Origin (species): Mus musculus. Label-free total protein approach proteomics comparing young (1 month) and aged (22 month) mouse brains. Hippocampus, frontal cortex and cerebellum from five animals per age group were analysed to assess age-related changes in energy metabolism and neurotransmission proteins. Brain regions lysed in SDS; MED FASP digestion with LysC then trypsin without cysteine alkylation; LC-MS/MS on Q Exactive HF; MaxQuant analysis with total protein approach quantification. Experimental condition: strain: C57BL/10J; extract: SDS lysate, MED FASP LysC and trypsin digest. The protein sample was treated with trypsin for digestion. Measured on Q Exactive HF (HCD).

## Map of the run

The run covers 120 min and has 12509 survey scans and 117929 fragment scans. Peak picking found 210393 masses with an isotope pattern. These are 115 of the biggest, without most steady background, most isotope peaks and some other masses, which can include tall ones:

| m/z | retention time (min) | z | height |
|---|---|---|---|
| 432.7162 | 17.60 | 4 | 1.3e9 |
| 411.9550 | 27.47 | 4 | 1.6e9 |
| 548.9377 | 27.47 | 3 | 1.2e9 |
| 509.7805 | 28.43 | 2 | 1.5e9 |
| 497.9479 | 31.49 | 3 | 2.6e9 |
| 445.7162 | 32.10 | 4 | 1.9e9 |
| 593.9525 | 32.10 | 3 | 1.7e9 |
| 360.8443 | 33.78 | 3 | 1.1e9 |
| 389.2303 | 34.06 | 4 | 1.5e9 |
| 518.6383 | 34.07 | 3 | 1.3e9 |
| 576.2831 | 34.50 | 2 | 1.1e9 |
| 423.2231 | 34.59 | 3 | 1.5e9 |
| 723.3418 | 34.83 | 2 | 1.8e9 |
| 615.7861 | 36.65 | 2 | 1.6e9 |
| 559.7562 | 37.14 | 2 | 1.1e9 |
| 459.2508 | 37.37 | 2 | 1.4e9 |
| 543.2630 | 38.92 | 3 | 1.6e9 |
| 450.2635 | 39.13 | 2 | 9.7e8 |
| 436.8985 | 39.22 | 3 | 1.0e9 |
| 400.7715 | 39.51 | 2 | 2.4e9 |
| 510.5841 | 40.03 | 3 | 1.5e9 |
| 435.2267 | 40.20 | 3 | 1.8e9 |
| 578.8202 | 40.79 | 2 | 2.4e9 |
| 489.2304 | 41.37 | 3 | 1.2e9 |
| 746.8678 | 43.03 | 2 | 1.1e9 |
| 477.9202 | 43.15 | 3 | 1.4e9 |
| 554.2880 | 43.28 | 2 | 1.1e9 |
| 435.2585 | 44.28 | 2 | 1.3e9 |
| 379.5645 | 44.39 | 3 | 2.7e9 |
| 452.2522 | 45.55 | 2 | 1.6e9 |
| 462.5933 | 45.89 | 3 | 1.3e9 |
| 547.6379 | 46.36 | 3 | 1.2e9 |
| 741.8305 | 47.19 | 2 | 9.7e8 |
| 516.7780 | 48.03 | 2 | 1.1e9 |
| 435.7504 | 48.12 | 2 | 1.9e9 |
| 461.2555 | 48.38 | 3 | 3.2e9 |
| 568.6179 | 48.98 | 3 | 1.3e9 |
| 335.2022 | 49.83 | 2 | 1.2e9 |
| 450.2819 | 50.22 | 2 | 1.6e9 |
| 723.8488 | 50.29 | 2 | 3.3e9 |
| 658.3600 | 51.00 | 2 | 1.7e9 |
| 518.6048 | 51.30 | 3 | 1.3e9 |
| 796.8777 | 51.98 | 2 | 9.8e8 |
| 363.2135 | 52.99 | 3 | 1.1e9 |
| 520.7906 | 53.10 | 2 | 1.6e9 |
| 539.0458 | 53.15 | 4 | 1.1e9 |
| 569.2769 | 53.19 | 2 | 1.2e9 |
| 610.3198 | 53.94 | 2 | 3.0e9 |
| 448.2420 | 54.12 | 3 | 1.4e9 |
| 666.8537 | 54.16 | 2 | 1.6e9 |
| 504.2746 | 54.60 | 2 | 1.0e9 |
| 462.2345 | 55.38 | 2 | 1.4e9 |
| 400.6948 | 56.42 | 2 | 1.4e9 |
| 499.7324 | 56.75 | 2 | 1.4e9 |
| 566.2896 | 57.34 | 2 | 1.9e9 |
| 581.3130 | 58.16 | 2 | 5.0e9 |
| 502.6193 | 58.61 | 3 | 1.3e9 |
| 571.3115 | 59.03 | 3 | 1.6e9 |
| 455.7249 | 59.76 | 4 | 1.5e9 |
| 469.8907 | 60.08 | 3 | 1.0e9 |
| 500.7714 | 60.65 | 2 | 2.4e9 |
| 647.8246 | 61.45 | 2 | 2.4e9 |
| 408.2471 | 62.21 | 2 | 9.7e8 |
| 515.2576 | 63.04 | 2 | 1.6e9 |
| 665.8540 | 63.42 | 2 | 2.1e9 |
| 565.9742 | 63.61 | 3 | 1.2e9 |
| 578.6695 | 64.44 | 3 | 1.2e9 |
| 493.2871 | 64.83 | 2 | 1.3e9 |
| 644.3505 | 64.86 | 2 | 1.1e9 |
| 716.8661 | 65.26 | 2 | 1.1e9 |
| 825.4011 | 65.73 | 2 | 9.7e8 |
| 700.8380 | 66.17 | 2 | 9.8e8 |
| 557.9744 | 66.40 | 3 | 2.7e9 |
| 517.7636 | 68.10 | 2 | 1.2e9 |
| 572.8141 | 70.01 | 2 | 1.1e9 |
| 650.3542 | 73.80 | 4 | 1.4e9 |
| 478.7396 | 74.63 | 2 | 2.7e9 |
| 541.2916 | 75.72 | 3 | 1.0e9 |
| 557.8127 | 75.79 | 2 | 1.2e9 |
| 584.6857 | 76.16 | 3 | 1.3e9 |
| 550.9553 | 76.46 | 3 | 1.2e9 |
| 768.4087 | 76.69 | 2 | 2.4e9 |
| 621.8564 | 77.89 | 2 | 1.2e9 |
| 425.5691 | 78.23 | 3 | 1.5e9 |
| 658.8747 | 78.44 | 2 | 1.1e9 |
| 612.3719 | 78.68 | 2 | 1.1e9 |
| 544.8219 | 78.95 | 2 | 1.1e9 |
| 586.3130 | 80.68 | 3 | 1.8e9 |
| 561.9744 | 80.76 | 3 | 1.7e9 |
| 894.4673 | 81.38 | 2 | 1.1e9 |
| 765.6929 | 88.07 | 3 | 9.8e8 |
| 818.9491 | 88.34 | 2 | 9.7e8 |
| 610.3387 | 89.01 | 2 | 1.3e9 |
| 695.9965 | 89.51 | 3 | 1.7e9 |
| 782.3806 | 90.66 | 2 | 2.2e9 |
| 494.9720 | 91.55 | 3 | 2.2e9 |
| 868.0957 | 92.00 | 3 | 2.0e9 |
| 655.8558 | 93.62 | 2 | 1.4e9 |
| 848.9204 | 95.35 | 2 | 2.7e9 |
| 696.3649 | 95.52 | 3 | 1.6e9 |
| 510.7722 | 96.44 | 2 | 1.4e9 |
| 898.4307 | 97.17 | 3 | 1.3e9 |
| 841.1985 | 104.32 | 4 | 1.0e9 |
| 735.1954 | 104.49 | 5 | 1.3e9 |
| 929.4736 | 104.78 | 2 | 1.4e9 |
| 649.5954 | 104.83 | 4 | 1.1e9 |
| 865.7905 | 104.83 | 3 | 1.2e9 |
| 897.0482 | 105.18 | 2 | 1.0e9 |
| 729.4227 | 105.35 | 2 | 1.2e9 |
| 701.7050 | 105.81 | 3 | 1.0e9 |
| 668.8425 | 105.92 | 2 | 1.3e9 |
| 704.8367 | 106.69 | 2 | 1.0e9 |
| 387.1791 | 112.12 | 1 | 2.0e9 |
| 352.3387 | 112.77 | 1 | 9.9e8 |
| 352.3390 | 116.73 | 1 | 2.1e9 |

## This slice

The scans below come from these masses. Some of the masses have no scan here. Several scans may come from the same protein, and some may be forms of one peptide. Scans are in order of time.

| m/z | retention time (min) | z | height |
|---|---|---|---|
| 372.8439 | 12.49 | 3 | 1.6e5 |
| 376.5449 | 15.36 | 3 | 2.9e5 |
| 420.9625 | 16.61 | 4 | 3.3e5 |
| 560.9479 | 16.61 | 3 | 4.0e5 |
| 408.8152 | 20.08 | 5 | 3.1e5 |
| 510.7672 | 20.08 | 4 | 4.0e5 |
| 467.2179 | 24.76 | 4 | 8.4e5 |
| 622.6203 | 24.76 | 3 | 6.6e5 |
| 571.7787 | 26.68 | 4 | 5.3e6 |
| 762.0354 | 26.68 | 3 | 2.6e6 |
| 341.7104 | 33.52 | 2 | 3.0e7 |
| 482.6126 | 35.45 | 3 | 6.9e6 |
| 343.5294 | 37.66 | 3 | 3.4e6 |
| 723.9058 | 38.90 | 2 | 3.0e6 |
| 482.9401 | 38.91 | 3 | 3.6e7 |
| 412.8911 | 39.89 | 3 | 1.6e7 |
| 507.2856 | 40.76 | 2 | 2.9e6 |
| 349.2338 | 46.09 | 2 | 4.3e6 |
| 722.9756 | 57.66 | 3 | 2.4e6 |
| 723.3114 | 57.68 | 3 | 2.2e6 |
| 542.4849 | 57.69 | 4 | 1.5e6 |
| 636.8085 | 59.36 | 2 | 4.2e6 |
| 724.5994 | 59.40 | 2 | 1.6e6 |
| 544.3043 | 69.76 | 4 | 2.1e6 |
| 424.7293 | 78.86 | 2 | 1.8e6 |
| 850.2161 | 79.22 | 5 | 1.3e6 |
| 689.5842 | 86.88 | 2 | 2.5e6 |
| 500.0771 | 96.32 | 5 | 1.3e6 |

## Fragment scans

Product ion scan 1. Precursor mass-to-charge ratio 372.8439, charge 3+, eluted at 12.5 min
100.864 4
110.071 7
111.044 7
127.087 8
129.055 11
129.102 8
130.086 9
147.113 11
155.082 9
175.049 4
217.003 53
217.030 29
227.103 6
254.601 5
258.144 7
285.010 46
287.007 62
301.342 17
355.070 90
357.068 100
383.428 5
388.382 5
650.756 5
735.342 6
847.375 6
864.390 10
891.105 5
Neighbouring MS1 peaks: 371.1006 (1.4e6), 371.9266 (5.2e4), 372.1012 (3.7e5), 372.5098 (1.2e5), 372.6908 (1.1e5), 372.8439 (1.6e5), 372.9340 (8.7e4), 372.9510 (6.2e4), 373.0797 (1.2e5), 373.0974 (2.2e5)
Assignment: not identified

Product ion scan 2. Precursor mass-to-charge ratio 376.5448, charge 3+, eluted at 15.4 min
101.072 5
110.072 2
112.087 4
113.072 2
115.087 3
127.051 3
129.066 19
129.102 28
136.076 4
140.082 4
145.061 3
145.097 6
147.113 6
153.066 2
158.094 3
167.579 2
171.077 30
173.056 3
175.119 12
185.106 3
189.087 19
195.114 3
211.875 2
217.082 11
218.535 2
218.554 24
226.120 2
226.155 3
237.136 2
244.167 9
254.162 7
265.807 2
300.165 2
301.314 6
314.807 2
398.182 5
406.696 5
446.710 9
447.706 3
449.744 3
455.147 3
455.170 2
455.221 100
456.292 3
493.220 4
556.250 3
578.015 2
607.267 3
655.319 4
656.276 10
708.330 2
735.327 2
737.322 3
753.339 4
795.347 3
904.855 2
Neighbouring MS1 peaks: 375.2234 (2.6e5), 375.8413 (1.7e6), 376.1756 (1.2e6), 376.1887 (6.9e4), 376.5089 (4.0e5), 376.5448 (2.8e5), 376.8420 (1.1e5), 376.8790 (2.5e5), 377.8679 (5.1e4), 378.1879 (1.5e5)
Assignment: unassigned

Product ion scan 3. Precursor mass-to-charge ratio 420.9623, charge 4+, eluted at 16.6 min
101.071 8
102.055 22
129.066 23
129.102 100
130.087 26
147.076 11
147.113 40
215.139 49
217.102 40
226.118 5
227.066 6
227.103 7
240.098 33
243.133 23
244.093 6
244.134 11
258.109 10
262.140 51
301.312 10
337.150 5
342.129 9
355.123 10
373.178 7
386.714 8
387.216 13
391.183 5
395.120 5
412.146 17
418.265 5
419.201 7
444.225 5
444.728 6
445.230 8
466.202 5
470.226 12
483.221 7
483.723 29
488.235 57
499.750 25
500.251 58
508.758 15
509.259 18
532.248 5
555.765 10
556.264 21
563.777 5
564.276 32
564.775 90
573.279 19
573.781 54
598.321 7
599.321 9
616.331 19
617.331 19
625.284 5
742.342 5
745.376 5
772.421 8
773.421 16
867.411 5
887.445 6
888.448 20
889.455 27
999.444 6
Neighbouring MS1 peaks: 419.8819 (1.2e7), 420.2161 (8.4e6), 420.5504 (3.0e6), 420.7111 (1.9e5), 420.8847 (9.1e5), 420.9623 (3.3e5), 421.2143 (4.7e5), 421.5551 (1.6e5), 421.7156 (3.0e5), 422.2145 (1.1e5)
Assignment: SRAQEHQEPAESALK
Confidence: probable
Source protein: Ubiquinone biosynthesis O-methyltransferase, mitochondrial (Coq3, Q8BMS4)
Explained peaks:
y1-H2O 129.102
y1 147.113
b8++ 483.723
y1-NH3 130.087
imm. E 102.055
imm. Q 101.071
b7++ 419.201
b9++ 532.248
y4 418.265

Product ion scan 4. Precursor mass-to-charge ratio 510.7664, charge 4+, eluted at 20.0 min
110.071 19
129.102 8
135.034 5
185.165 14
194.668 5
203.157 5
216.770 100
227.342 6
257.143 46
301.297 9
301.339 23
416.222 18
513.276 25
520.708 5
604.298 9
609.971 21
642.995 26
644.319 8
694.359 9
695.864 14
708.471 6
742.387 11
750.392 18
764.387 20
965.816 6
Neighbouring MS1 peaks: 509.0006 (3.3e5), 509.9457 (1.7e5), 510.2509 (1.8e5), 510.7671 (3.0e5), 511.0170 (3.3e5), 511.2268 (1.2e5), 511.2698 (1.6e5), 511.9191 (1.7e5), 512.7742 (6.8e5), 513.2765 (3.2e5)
Assignment: LVEEDRIGRAHGGHPGSPR
Confidence: probable
Source protein: Proline-rich transmembrane protein 2 (Prrt2, E9PUL5)
Explained peaks:
y5++ 257.143
y18+++ 642.995
y5 513.276
y17+++ 609.971
y8 764.387
imm. H 110.071
y4 416.222
a2 185.165
b13++ 695.864
b6 742.387

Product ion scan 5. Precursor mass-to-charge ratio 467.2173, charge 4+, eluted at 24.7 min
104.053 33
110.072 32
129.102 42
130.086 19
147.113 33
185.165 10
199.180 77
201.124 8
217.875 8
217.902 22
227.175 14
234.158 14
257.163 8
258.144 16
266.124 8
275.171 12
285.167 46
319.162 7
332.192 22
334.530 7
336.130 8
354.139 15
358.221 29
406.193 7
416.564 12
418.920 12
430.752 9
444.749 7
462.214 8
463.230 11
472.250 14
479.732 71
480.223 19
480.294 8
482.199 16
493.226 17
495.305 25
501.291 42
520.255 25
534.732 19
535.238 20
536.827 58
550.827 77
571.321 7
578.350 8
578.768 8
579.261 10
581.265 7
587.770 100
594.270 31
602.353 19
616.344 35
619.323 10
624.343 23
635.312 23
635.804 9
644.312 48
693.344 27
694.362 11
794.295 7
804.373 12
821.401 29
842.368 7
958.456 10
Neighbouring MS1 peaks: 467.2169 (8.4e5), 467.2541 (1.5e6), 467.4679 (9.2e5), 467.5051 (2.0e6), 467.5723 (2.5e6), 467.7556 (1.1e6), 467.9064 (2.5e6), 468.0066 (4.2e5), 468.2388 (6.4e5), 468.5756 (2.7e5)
Assignment: RQPLMGDPEGEHEDQK
Confidence: probable
Source protein: Leucine-rich repeat and transmembrane domain-containing protein 2 (Lrtm2, Q8BGX3)
Explained peaks:
b2 285.167
y1-H2O 129.102
y1 147.113
imm. M 104.053
imm. H 110.072
b4 495.305
y9++ iso1 535.238
y9++ 534.732
y1-NH3 130.086
y2-NH3 258.144
y2 275.171
y2-H2O 257.163
y7 842.368
Probable co-eluting peptide: LLSEHQVTSSGDK, charge 3, m/z 467.57; its peaks: b2 227.175, y3 319.162, y4 406.193, y5 493.226, y6 594.270, y7 693.344, y8 821.401, y9 958.456

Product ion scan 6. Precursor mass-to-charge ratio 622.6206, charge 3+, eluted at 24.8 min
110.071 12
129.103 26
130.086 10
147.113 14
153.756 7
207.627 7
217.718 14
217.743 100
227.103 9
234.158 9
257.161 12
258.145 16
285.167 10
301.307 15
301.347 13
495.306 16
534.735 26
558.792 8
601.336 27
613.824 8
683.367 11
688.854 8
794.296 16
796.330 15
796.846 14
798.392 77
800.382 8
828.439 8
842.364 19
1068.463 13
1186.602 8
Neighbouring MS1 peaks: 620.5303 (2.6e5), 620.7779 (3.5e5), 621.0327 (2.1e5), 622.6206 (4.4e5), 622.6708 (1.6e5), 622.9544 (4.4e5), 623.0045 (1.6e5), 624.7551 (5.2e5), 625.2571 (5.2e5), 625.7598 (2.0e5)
Same neutral mass as scan 5, at another charge and at about the same time. The peaks in common include scan 5's b2, b4, y1, y7 and y9++.
Assignment: RQPLMGDPEGEHEDQK
Confidence: probable
Source protein: Leucine-rich repeat and transmembrane domain-containing protein 2 (Lrtm2, Q8BGX3)
Explained peaks:
b7 798.392
y1-H2O 129.103
y9++ 534.735
y7 842.364
y2-NH3 258.145
b4 495.306
y1 147.113
y9 1068.463
y2-H2O 257.161
imm. H 110.071
b6 683.367
y1-NH3 130.086
b2 285.167
int PE 227.103

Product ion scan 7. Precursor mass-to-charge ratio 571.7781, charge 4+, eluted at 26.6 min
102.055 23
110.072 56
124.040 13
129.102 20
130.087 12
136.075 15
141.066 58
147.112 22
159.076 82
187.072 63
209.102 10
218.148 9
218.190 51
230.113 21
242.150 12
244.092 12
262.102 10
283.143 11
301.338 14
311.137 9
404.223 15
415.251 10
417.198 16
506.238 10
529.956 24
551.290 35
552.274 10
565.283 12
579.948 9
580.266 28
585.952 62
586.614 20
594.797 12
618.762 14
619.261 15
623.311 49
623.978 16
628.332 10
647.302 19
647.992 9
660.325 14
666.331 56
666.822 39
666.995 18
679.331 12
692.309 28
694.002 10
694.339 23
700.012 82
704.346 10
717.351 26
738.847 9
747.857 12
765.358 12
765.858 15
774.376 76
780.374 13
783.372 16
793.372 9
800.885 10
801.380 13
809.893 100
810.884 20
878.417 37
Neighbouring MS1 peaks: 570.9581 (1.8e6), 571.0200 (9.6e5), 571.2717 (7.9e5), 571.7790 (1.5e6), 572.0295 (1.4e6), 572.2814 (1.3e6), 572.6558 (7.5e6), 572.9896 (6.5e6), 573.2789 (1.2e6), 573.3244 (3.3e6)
Assignment: GETGALHANTSGSPSVREEQRT
Confidence: probable
Source protein: Ubiquinone biosynthesis O-methyltransferase, mitochondrial (Coq3, Q8BMS4)
Explained peaks:
y15++ 809.893
y20+++ 700.012
a2 159.076
y14++ 774.376
b2 187.072
y16+++ 585.952
imm. H 110.072
b7 666.331
y11++ 623.311
y12++ 666.822
y16++ 878.417
y9++ 551.290
y13++ 717.351
y1-H2O 102.055
int TGA 230.113
b9-H2O++ 417.198
y14-NH3++ 765.858
y3 404.223
y6-NH3 801.380
y10++ 594.797
y14-H2O++ 765.358
int GAL 242.150
y15-H2O++ 800.885
int HA 209.102

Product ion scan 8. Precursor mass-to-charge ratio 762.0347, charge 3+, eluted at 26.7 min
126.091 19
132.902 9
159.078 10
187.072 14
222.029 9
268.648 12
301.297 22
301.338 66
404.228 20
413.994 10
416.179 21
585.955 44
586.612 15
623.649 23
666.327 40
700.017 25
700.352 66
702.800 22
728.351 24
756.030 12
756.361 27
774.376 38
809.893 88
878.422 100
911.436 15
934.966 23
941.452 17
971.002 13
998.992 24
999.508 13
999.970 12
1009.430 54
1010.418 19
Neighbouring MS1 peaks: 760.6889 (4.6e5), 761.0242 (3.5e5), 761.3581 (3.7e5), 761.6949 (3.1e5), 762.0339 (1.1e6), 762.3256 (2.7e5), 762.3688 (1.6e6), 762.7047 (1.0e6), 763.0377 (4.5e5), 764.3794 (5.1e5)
Same neutral mass as scan 7, at another charge and at about the same time. The peaks in common include that scan's b2, b7, y3, y14++, y15++, y16++ and y20+++.
Assignment: GETGALHANTSGSPSVREEQRT
Confidence: probable
Source protein: Ubiquinone biosynthesis O-methyltransferase, mitochondrial (Coq3, Q8BMS4)
Explained peaks:
y16++ 878.422
y15++ 809.893
b7 666.327
y14++ 774.376
parent-NH3+++ 756.361
y20+++ 700.017
y19++ 998.992
y17++ 934.966
b5 416.179
y3 404.228
b2 187.072
parent-H2O+++ 756.030
a2 159.078

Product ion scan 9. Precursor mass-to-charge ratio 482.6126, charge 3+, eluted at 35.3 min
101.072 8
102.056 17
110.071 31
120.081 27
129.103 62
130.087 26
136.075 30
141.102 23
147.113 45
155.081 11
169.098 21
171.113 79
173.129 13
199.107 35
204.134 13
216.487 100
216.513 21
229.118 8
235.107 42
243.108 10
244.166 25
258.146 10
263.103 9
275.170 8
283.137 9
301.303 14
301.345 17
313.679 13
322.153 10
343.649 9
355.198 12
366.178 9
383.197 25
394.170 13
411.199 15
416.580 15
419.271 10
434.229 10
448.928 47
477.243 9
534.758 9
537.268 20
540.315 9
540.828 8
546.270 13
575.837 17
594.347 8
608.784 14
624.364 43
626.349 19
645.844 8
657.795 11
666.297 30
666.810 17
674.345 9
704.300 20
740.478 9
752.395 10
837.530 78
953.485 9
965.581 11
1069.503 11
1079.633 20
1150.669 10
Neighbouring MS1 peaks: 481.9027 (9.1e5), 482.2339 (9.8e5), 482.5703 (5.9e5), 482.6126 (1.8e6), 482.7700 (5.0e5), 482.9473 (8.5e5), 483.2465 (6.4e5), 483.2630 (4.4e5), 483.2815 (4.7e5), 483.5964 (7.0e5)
Assignment: TPPANGAPPRVLQK
Confidence: confident
Source protein: Proline-rich transmembrane protein 2 (Prrt2, E9PUL5)
Explained peaks:
a2 171.113
y7 837.530
y1-H2O 129.103
y13+++ 448.928
y1 147.113
y12++ 624.364
b2 199.107
y1-NH3 130.087
y4++ 244.166
y10 1079.633
y11++ 575.837
int PANGA 411.199
y12+++ 416.580
y9 965.581
y11 1150.669
y7++ 419.271
int ANG 243.108
y2-NH3 258.146
y10++ 540.315
int PAN 283.137
y6 740.478
y2 275.170
imm. Q 101.072

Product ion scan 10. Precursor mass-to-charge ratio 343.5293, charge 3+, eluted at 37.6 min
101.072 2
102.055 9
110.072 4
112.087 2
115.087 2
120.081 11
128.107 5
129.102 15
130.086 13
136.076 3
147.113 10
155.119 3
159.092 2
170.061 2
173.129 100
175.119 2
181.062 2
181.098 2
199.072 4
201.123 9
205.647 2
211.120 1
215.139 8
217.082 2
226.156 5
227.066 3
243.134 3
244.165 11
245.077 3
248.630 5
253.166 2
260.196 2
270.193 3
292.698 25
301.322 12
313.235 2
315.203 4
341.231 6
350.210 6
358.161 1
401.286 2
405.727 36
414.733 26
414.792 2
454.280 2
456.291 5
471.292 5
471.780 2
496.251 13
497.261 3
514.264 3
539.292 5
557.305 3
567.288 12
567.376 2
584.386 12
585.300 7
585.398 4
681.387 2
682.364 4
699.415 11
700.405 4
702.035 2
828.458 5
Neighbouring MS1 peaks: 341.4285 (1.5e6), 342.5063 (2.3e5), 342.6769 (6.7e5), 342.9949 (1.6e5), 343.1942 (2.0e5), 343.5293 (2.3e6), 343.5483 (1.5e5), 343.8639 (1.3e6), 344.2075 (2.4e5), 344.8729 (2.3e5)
Assignment: SLEDLRAPK
Confidence: confident
Source protein: DENN domain-containing protein 1A (Dennd1a, Q8K382)
Explained peaks:
a2 173.129
y7-H2O++ 405.727
y7++ 414.733
y5++ 292.698
y1-H2O 129.102
y1-NH3 130.086
y5 584.386
y6 699.415
y2 244.165
y1 147.113
imm. E 102.055
b2 201.123
int LE-CO 215.139
y6++ 350.210
int LRA 341.231
y2-H2O 226.156
y7 828.458
y3 315.203
int EDLR 514.264
int LE 243.134
int LR 270.193
int ED-H2O 227.066
int ED 245.077
int ED-CO 217.082
imm. R-NH3 112.087
y4-NH3 454.280
int LED 358.161

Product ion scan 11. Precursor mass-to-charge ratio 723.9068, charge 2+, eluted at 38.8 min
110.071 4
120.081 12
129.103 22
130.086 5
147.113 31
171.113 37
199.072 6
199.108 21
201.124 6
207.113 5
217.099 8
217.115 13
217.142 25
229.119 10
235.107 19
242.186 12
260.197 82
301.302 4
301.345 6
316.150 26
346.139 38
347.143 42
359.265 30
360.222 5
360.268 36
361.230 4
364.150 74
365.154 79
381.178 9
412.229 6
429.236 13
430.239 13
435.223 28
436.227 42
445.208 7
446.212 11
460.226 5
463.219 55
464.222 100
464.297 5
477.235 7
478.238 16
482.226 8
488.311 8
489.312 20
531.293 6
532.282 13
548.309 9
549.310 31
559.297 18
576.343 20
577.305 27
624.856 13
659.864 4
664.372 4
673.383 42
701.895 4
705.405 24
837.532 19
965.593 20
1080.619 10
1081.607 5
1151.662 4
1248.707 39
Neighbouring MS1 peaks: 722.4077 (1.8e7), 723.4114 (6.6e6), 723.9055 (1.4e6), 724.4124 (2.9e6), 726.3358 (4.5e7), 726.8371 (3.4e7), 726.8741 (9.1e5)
Compared with scan 9, this peptide measures about 0.98 Da heavier. Recurring here: scan 9's b2, y1, y7 and y9. Moved by the same mass, divided by the ion's charge: that scan's y10 to 1080.619, y11 to 1151.662, y12++ to 624.856.
Assignment: TPPAN[Deamidated]GAPPRVLQK
Confidence: likely
Other candidates: TPPAN[Deamidated]GAPPRVQLK [unlikely]
Source protein: Proline-rich transmembrane protein 2 (Prrt2, E9PUL5), if the peptide is right
Explained peaks (first sequence):
y13++ 673.383
y12 1248.707
a2 171.113
y1 147.113
y1-H2O 129.103
b2 199.108
y9 965.593
y7 837.532
y12++ 624.856
y10 1080.619
int PPAN[Deamidated] 381.178
b5 482.226
y1-NH3 130.086
y11 1151.662

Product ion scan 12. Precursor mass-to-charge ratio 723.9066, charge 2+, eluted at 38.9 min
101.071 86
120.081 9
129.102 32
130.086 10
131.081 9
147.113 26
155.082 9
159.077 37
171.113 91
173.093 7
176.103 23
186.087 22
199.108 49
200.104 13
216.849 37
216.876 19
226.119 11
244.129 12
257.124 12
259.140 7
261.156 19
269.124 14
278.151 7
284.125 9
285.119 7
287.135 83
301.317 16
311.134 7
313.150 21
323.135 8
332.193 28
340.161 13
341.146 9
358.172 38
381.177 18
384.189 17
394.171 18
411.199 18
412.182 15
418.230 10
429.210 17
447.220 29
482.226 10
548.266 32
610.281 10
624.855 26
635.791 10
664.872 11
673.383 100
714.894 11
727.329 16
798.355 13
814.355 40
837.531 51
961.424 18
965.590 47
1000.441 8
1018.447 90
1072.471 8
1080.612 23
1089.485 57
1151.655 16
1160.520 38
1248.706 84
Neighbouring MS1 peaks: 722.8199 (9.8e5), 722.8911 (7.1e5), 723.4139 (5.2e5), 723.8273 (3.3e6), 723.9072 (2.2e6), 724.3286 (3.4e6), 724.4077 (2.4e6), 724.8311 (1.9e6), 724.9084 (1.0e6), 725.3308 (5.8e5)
Relative to scan 9, the neutral mass is about 0.98 Da heavier. Recurring here: that scan's b2, y1, y7 and y9. Shifted by that mass, divided by the ion's charge: scan 9's y10 to 1080.612, y11 to 1151.655, y12++ to 624.855.
Assignment: TPPAN[Deamidated]GAPPRVLQK
Confidence: confident
Source protein: Proline-rich transmembrane protein 2 (Prrt2, E9PUL5)
Explained peaks:
y13++ 673.383
a2 171.113
imm. Q 101.071
y12 1248.706
y7 837.531
b2 199.108
y9 965.590
y1-H2O 129.102
y12++ 624.855
y1 147.113
y10 1080.612
int PPAN[Deamidated] 381.177
y11 1151.655
int PAN[Deamidated]GA 412.182
int GAP 226.119
y13-NH3++ 664.872
b5 482.226
b7 610.281
y1-NH3 130.086
int PAN[Deamidated]G 341.146
int PAN[Deamidated] 284.125
b3-H2O 278.151

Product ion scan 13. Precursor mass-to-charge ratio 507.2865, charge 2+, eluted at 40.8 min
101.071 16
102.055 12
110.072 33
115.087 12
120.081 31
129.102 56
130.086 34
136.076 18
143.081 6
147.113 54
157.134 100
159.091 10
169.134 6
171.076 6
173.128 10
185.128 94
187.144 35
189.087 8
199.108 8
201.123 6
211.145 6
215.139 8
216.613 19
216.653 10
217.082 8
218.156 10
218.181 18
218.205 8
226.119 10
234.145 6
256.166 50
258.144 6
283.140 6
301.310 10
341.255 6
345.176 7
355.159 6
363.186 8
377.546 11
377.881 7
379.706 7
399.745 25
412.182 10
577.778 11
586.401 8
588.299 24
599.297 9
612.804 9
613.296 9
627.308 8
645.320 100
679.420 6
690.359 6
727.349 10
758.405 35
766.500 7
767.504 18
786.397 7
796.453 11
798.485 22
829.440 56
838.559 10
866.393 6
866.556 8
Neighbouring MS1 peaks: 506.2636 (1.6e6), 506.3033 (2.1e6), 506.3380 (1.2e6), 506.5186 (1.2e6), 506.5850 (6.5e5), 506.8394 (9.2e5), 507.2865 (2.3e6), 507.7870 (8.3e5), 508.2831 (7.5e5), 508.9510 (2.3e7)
Assignment: ALAIGPQESK
Confidence: confident
Source protein: Rab11 family-interacting protein 5 (Rab11fip5, Q6ZQ33)
Explained peaks:
a2 157.134
y6 645.320
b2 185.128
y1-H2O 129.102
y8 829.440
y1 147.113
b3 256.166
y7 758.405
y1-NH3 130.086
y5 588.299
imm. Q 101.071
imm. E 102.055
int PQ 226.119
int GPQE 412.182
int ES 217.082
y3 363.186
int ES-CO 189.087
y6-H2O 627.308
y7++ 379.706
y3-H2O 345.176
y2 234.145
int PQE 355.159
int GPQ 283.140

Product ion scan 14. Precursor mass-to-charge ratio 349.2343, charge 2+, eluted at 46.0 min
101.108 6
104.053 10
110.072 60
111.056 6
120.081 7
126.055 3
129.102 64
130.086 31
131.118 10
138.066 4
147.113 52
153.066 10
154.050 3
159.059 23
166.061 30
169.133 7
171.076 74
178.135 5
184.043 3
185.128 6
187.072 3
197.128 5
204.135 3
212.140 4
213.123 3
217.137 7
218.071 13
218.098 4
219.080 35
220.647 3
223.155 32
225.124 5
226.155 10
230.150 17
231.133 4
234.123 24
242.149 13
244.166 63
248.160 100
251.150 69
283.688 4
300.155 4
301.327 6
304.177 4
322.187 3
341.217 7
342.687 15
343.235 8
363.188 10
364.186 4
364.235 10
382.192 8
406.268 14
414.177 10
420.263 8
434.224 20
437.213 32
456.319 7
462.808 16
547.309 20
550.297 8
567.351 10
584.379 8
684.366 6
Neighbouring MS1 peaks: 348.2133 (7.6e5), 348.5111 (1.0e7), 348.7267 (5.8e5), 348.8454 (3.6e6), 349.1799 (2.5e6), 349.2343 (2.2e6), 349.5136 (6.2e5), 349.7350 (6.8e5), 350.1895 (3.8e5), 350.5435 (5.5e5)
Assignment: IAGIVPK
Confidence: confident
Source protein: Ubiquinone biosynthesis O-methyltransferase, mitochondrial (Coq3, Q8BMS4)
Explained peaks:
y1-H2O 129.102
y2 244.166
y1 147.113
y1-NH3 130.086
b3 242.149
y2-H2O 226.155
y6-NH3 567.351
y3 343.235
y6 584.379
y4 456.319
b2 185.128
imm. K 101.108

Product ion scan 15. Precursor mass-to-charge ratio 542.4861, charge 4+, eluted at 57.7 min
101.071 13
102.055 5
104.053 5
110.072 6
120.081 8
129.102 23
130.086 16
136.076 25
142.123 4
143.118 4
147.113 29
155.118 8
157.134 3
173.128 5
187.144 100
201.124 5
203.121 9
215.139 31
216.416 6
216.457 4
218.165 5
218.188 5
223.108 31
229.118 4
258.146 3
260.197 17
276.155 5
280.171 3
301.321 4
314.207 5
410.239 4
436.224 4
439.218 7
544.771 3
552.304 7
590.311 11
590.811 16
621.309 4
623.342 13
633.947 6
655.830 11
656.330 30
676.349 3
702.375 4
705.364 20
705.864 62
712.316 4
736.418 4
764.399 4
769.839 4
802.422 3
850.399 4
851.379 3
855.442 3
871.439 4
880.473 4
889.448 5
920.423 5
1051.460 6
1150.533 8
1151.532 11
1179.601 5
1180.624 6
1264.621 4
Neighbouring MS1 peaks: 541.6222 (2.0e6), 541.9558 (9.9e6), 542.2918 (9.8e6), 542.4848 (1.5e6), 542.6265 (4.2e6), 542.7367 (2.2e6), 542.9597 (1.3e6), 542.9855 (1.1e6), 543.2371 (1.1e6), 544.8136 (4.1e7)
Assignment: SYQSYDFFRHDNEEAMK
Confidence: probable
Source protein: 6-phosphofructo-2-kinase/fructose-2,6-bisphosphatase 2 (Pfkfb2, P70265)
Explained peaks:
a2 223.108
y1 147.113
imm. Y 136.076
y1-H2O 129.102
y1-NH3 130.086
imm. Q 101.071
imm. F 120.081
imm. H 110.072
imm. E 102.055
imm. M 104.053
y12++ 769.839
y11++ 712.316
y13++ 851.379

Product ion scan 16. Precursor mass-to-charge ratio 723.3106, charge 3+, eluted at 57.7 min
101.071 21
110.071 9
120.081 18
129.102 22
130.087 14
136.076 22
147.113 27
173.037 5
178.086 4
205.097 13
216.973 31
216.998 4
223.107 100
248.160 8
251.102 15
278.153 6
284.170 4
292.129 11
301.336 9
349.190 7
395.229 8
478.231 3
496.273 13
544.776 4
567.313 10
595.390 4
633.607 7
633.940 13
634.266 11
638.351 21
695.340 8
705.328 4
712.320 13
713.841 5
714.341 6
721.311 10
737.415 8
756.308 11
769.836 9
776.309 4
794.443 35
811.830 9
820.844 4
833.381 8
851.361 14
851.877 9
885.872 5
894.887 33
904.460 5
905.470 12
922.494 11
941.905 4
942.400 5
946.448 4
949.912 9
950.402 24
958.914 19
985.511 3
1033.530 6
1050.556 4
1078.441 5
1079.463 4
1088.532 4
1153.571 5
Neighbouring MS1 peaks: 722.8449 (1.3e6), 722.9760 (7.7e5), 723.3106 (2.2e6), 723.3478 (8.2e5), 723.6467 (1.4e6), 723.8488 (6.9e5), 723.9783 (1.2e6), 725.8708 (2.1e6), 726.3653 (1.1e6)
Assignment: SYQSYDFFRHDNEEAMK at M+1
Confidence: confident
Source protein: 6-phosphofructo-2-kinase/fructose-2,6-bisphosphatase 2 (Pfkfb2, P70265)
Explained peaks:
a2 223.107
y14++ 894.887
y1 147.113
y15-NH3++ 950.402
y1-H2O 129.102
imm. Y 136.076
imm. Q 101.071
y15++ 958.914
imm. F 120.081
b2 251.102
y13++ 851.361
y1-NH3 130.087
y11++ 712.320
int YQ 292.129
y6 721.311
y12++ 769.836
y15-H2O++ 949.912
imm. H 110.071
y3 349.190
y2 278.153
y14-H2O++ 885.872
y4 478.231

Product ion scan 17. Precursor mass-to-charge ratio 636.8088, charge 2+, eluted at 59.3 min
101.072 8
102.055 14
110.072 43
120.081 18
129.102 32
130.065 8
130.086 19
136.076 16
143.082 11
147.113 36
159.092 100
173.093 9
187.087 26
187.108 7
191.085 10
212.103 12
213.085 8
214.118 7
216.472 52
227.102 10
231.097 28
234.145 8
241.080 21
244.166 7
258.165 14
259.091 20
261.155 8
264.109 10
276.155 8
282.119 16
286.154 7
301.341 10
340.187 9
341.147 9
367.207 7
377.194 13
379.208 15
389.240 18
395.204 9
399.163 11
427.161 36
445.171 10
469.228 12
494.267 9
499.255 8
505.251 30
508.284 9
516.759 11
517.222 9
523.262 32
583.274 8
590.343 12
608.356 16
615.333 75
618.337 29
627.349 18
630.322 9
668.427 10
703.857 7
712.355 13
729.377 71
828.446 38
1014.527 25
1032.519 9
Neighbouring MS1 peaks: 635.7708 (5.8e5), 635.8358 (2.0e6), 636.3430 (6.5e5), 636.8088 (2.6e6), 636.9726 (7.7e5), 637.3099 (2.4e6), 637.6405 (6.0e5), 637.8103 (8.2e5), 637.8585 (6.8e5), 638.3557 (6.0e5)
Assignment: EEWVNPELEK
Confidence: confident
Source protein: Rab11 family-interacting protein 5 (Rab11fip5, Q6ZQ33)
Explained peaks:
imm. W 159.092
y5 615.333
y6 729.377
y7 828.446
b3-H2O 427.161
y1 147.113
y1-H2O 129.102
a2 231.097
y8 1014.527
b2-H2O 241.080
b2 259.091
y1-NH3 130.086
y3 389.240
a1 102.055
y6-NH3 712.355
int PELE 469.228
int NP 212.103
int PE 227.102
b3 445.171
int NPE 341.147
int PEL 340.187
y2 276.155
y8-NH3++ 499.255
int WV 286.154
int VN 214.118

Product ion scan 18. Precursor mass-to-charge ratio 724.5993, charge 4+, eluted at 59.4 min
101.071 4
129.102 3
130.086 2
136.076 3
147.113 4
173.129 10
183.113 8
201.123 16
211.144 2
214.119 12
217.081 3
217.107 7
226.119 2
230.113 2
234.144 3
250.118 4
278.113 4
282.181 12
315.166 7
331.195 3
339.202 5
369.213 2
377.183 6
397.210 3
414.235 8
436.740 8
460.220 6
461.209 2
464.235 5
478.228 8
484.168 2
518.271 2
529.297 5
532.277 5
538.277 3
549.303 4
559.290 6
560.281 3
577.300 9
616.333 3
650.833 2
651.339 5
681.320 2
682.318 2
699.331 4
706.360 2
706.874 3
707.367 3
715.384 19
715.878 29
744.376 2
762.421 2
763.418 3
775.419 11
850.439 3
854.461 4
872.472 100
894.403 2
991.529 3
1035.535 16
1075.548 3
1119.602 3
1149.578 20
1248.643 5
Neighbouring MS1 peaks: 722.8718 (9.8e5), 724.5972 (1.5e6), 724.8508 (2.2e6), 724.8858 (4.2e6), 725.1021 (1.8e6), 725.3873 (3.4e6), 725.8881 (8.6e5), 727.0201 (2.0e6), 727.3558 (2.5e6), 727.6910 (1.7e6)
Assignment: QEN[Deamidated]GAVVPLQAGDGEEGPAPQPHSPPSTK
Confidence: probable
Source protein: Proline-rich transmembrane protein 2 (Prrt2, E9PUL5)
Explained peaks:
y4-H2O 414.235
y5 529.297
y1 147.113
b7 699.331
a1 101.071
y1-H2O 129.102
y8 850.439
y6 616.333
y10 1075.548
y10++ 538.277
y13++ 650.833
y14-H2O++ 706.360
b7-H2O 681.320
y18++ 894.403
y1-NH3 130.086
b5-NH3 484.168
a2 230.113

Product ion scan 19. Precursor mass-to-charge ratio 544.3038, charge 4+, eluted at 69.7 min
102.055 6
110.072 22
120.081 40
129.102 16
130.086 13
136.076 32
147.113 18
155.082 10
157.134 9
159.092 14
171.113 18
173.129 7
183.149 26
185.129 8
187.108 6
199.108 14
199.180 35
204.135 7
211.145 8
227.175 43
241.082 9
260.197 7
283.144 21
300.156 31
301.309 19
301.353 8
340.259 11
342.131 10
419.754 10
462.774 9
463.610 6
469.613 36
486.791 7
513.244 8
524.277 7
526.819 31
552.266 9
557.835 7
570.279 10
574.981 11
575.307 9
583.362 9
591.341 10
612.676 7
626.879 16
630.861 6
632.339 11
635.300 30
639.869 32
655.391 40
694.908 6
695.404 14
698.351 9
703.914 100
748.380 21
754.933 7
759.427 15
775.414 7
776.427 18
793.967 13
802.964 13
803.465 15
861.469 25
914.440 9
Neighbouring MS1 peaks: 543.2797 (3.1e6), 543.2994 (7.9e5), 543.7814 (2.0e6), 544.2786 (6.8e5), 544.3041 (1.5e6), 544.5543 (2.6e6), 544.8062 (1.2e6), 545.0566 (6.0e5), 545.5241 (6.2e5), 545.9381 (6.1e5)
Assignment: EETPIPTPGSITIPRPQGRK
Confidence: probable
Source protein: DENN domain-containing protein 1A (Dennd1a, Q8K382)
Explained peaks:
y13++ 703.914
y12++ 655.391
y13+++ 469.613
y9++ 526.819
y1 147.113
y11++ 626.879
y1-H2O 129.102
y15++ iso1 803.465
y13-NH3++ 695.404
y15++ 802.964
y15-H2O++ 793.967
y1-NH3 130.086
y7++ 419.754
b5 570.279
b3-H2O 342.131
b5-H2O 552.266
b2-H2O 241.082
y10++ 583.362
y13-H2O++ 694.908
a1 102.055

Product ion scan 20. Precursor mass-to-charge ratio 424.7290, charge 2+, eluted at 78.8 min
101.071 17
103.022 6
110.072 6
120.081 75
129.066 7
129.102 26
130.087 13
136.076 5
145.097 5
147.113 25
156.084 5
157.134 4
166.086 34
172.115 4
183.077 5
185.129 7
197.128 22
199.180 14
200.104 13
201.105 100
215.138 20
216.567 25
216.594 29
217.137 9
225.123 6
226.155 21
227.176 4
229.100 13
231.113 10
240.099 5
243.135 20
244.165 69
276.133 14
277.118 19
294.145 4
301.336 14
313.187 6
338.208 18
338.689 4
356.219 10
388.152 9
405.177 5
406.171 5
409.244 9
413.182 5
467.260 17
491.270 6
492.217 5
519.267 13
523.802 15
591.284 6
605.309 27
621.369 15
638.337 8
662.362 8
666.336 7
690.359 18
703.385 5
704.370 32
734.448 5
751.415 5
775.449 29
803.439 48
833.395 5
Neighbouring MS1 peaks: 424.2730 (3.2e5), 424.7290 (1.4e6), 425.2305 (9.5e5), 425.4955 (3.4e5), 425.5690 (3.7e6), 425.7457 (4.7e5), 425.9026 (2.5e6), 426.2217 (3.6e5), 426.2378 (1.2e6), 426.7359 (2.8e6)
Assignment: QFESPLK
Confidence: unlikely
Other candidates: QFESLPK [unlikely]
Source protein: Centrosomal protein 15 (Cep15, A0A286YDP6), if the peptide is right
Explained peaks (first sequence):
imm. F 120.081
y1-H2O 129.102
y1 147.113
a1 101.071
b2 276.133
y1-NH3 130.087
b3-NH3 388.152
b3 405.177
b4 492.217

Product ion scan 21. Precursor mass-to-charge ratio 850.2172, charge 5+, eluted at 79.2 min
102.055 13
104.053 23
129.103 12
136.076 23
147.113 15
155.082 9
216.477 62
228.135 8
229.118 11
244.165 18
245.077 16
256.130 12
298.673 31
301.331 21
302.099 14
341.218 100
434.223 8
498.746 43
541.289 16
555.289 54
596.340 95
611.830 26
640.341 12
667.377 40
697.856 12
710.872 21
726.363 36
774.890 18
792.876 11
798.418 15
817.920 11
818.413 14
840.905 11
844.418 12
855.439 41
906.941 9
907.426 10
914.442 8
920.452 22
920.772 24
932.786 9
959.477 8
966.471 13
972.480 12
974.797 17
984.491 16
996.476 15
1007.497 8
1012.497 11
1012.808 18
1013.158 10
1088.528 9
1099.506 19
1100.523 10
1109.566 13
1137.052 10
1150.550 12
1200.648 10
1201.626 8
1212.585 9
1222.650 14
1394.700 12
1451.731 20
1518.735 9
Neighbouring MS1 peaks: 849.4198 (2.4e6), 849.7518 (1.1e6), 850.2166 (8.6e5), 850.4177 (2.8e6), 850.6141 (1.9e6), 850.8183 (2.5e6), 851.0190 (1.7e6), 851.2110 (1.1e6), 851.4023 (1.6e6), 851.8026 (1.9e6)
Assignment: no peptide assigned

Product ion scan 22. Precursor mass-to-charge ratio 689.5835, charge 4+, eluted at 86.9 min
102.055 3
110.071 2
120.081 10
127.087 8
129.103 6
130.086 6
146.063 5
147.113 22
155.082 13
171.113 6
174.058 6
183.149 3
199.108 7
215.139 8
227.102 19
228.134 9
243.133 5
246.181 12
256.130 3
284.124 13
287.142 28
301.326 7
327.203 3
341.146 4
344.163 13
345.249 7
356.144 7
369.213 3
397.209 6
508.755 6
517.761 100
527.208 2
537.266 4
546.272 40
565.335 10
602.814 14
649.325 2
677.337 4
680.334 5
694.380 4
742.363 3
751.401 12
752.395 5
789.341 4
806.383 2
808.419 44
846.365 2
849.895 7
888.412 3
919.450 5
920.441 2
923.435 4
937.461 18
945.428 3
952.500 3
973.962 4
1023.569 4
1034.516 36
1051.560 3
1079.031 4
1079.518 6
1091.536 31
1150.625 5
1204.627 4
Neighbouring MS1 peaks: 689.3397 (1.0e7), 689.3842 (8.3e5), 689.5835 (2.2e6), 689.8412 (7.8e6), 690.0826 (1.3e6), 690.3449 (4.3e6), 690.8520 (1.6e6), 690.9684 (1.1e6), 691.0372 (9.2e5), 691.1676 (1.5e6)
Assignment: IEPEEPITFSEEAFVSHYRSGAMK at M+1
Confidence: probable
Source protein: DENN domain-containing protein 1A (Dennd1a, Q8K382)
Explained peaks:
b7 808.419
y1 147.113
imm. F 120.081
a2 215.139
y15++ 849.895
y1-H2O 129.103
y1-NH3 130.086
b2 243.133
y17++ 973.962
y16++ 923.435
y12++ 677.337
y19++ 1079.031
imm. E 102.055
imm. H 110.071
y14++ 806.383

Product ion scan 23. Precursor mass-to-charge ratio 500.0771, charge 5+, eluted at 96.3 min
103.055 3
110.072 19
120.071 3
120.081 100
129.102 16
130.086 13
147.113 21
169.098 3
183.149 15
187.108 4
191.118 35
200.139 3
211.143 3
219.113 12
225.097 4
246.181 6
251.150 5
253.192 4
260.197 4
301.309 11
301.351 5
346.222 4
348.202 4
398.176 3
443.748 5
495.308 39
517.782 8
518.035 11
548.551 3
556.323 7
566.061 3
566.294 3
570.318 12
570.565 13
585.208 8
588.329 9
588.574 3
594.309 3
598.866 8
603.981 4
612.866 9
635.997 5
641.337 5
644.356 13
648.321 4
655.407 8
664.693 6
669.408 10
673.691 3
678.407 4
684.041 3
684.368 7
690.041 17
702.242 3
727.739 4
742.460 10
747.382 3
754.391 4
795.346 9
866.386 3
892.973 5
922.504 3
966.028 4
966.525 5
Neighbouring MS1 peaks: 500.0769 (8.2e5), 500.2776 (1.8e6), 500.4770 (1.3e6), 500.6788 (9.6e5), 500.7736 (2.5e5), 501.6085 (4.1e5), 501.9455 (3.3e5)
Assignment: FAPLHSMNDLRVPFIRDNLLK
Confidence: probable
Source protein: Ubiquinone biosynthesis O-methyltransferase, mitochondrial (Coq3, Q8BMS4)
Explained peaks:
imm. F 120.081
y12+++ 495.308
a2 191.118
y1 147.113
imm. H 110.072
y17+++ 690.041
y1-H2O 129.102
int PL-CO 183.149
y1-NH3 130.086
y16+++ 644.356
b2 219.113
y12++ 742.460
y10-H2O++ 598.866
y16++ iso1 966.525
int LH 251.150
y18+++ 727.739
y2 260.197
y16++ 966.028
int PLH 348.202
int HS 225.097
int PL 211.143
int AP 169.098

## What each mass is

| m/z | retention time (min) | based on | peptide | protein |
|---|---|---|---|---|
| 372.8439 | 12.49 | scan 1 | unassigned | - |
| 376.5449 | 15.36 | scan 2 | unassigned | - |
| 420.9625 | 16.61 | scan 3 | SRAQEHQEPAESALK | Coq3 |
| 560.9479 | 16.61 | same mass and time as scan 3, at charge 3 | SRAQEHQEPAESALK | Coq3 |
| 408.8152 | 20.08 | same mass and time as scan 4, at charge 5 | LVEEDRIGRAHGGHPGSPR | Prrt2 |
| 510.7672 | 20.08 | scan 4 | LVEEDRIGRAHGGHPGSPR | Prrt2 |
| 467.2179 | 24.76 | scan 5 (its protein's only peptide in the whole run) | RQPLMGDPEGEHEDQK | Lrtm2 (rests on one peptide) |
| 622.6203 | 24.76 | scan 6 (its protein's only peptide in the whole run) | RQPLMGDPEGEHEDQK | Lrtm2 (rests on one peptide) |
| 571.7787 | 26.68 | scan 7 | GETGALHANTSGSPSVREEQRT | Coq3 |
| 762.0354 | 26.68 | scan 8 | GETGALHANTSGSPSVREEQRT | Coq3 |
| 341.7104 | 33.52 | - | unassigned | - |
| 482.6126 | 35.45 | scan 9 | TPPANGAPPRVLQK | Prrt2 |
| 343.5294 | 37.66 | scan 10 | SLEDLRAPK | Dennd1a |
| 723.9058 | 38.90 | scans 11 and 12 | TPPAN[Deamidated]GAPPRVLQK | Prrt2 |
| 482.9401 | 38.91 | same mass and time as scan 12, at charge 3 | TPPAN[Deamidated]GAPPRVLQK | Prrt2 |
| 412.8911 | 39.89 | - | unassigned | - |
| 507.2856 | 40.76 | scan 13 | ALAIGPQESK | Rab11fip5 |
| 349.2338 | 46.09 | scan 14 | IAGIVPK | Coq3 |
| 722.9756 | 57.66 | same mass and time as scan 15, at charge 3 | SYQSYDFFRHDNEEAMK | Pfkfb2 |
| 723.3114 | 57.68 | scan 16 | SYQSYDFFRHDNEEAMK at M+1 | Pfkfb2 |
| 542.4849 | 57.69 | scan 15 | SYQSYDFFRHDNEEAMK | Pfkfb2 |
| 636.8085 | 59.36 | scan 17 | EEWVNPELEK | Rab11fip5 |
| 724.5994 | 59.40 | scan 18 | QEN[Deamidated]GAVVPLQAGDGEEGPAPQPHSPPSTK | Prrt2 |
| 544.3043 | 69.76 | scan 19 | EETPIPTPGSITIPRPQGRK | Dennd1a |
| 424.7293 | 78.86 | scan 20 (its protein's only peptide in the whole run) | QFESPLK (only a guess) | Cep15, if the peptide is right (rests on one peptide) |
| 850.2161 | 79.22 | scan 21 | unassigned | - |
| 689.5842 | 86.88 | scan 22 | IEPEEPITFSEEAFVSHYRSGAMK at M+1 | Dennd1a |
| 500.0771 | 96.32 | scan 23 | FAPLHSMNDLRVPFIRDNLLK | Coq3 |

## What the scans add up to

- Scans 3, 7, 8, 14 and 23: 4 peptides of Ubiquinone biosynthesis O-methyltransferase, mitochondrial (Coq3, Q8BMS4). These scans cover residues 115-135, 271-277 and 334-370 of its 370 residues.
- Scans 4, 9, 12 and 18: 3 peptides of Proline-rich transmembrane protein 2 (Prrt2, E9PUL5). These scans cover residues 185-246 of its 346 residues. Scan 11 may belong here too.
- Scans 10, 19 and 22: 3 peptides of DENN domain-containing protein 1A (Dennd1a, Q8K382). These scans cover residues 329-352, 592-600 and 687-706 of its 1016 residues.
- Scans 13 and 17: 2 peptides of Rab11 family-interacting protein 5 (Rab11fip5, Q6ZQ33). These scans cover residues 957-976 of its 1353 residues.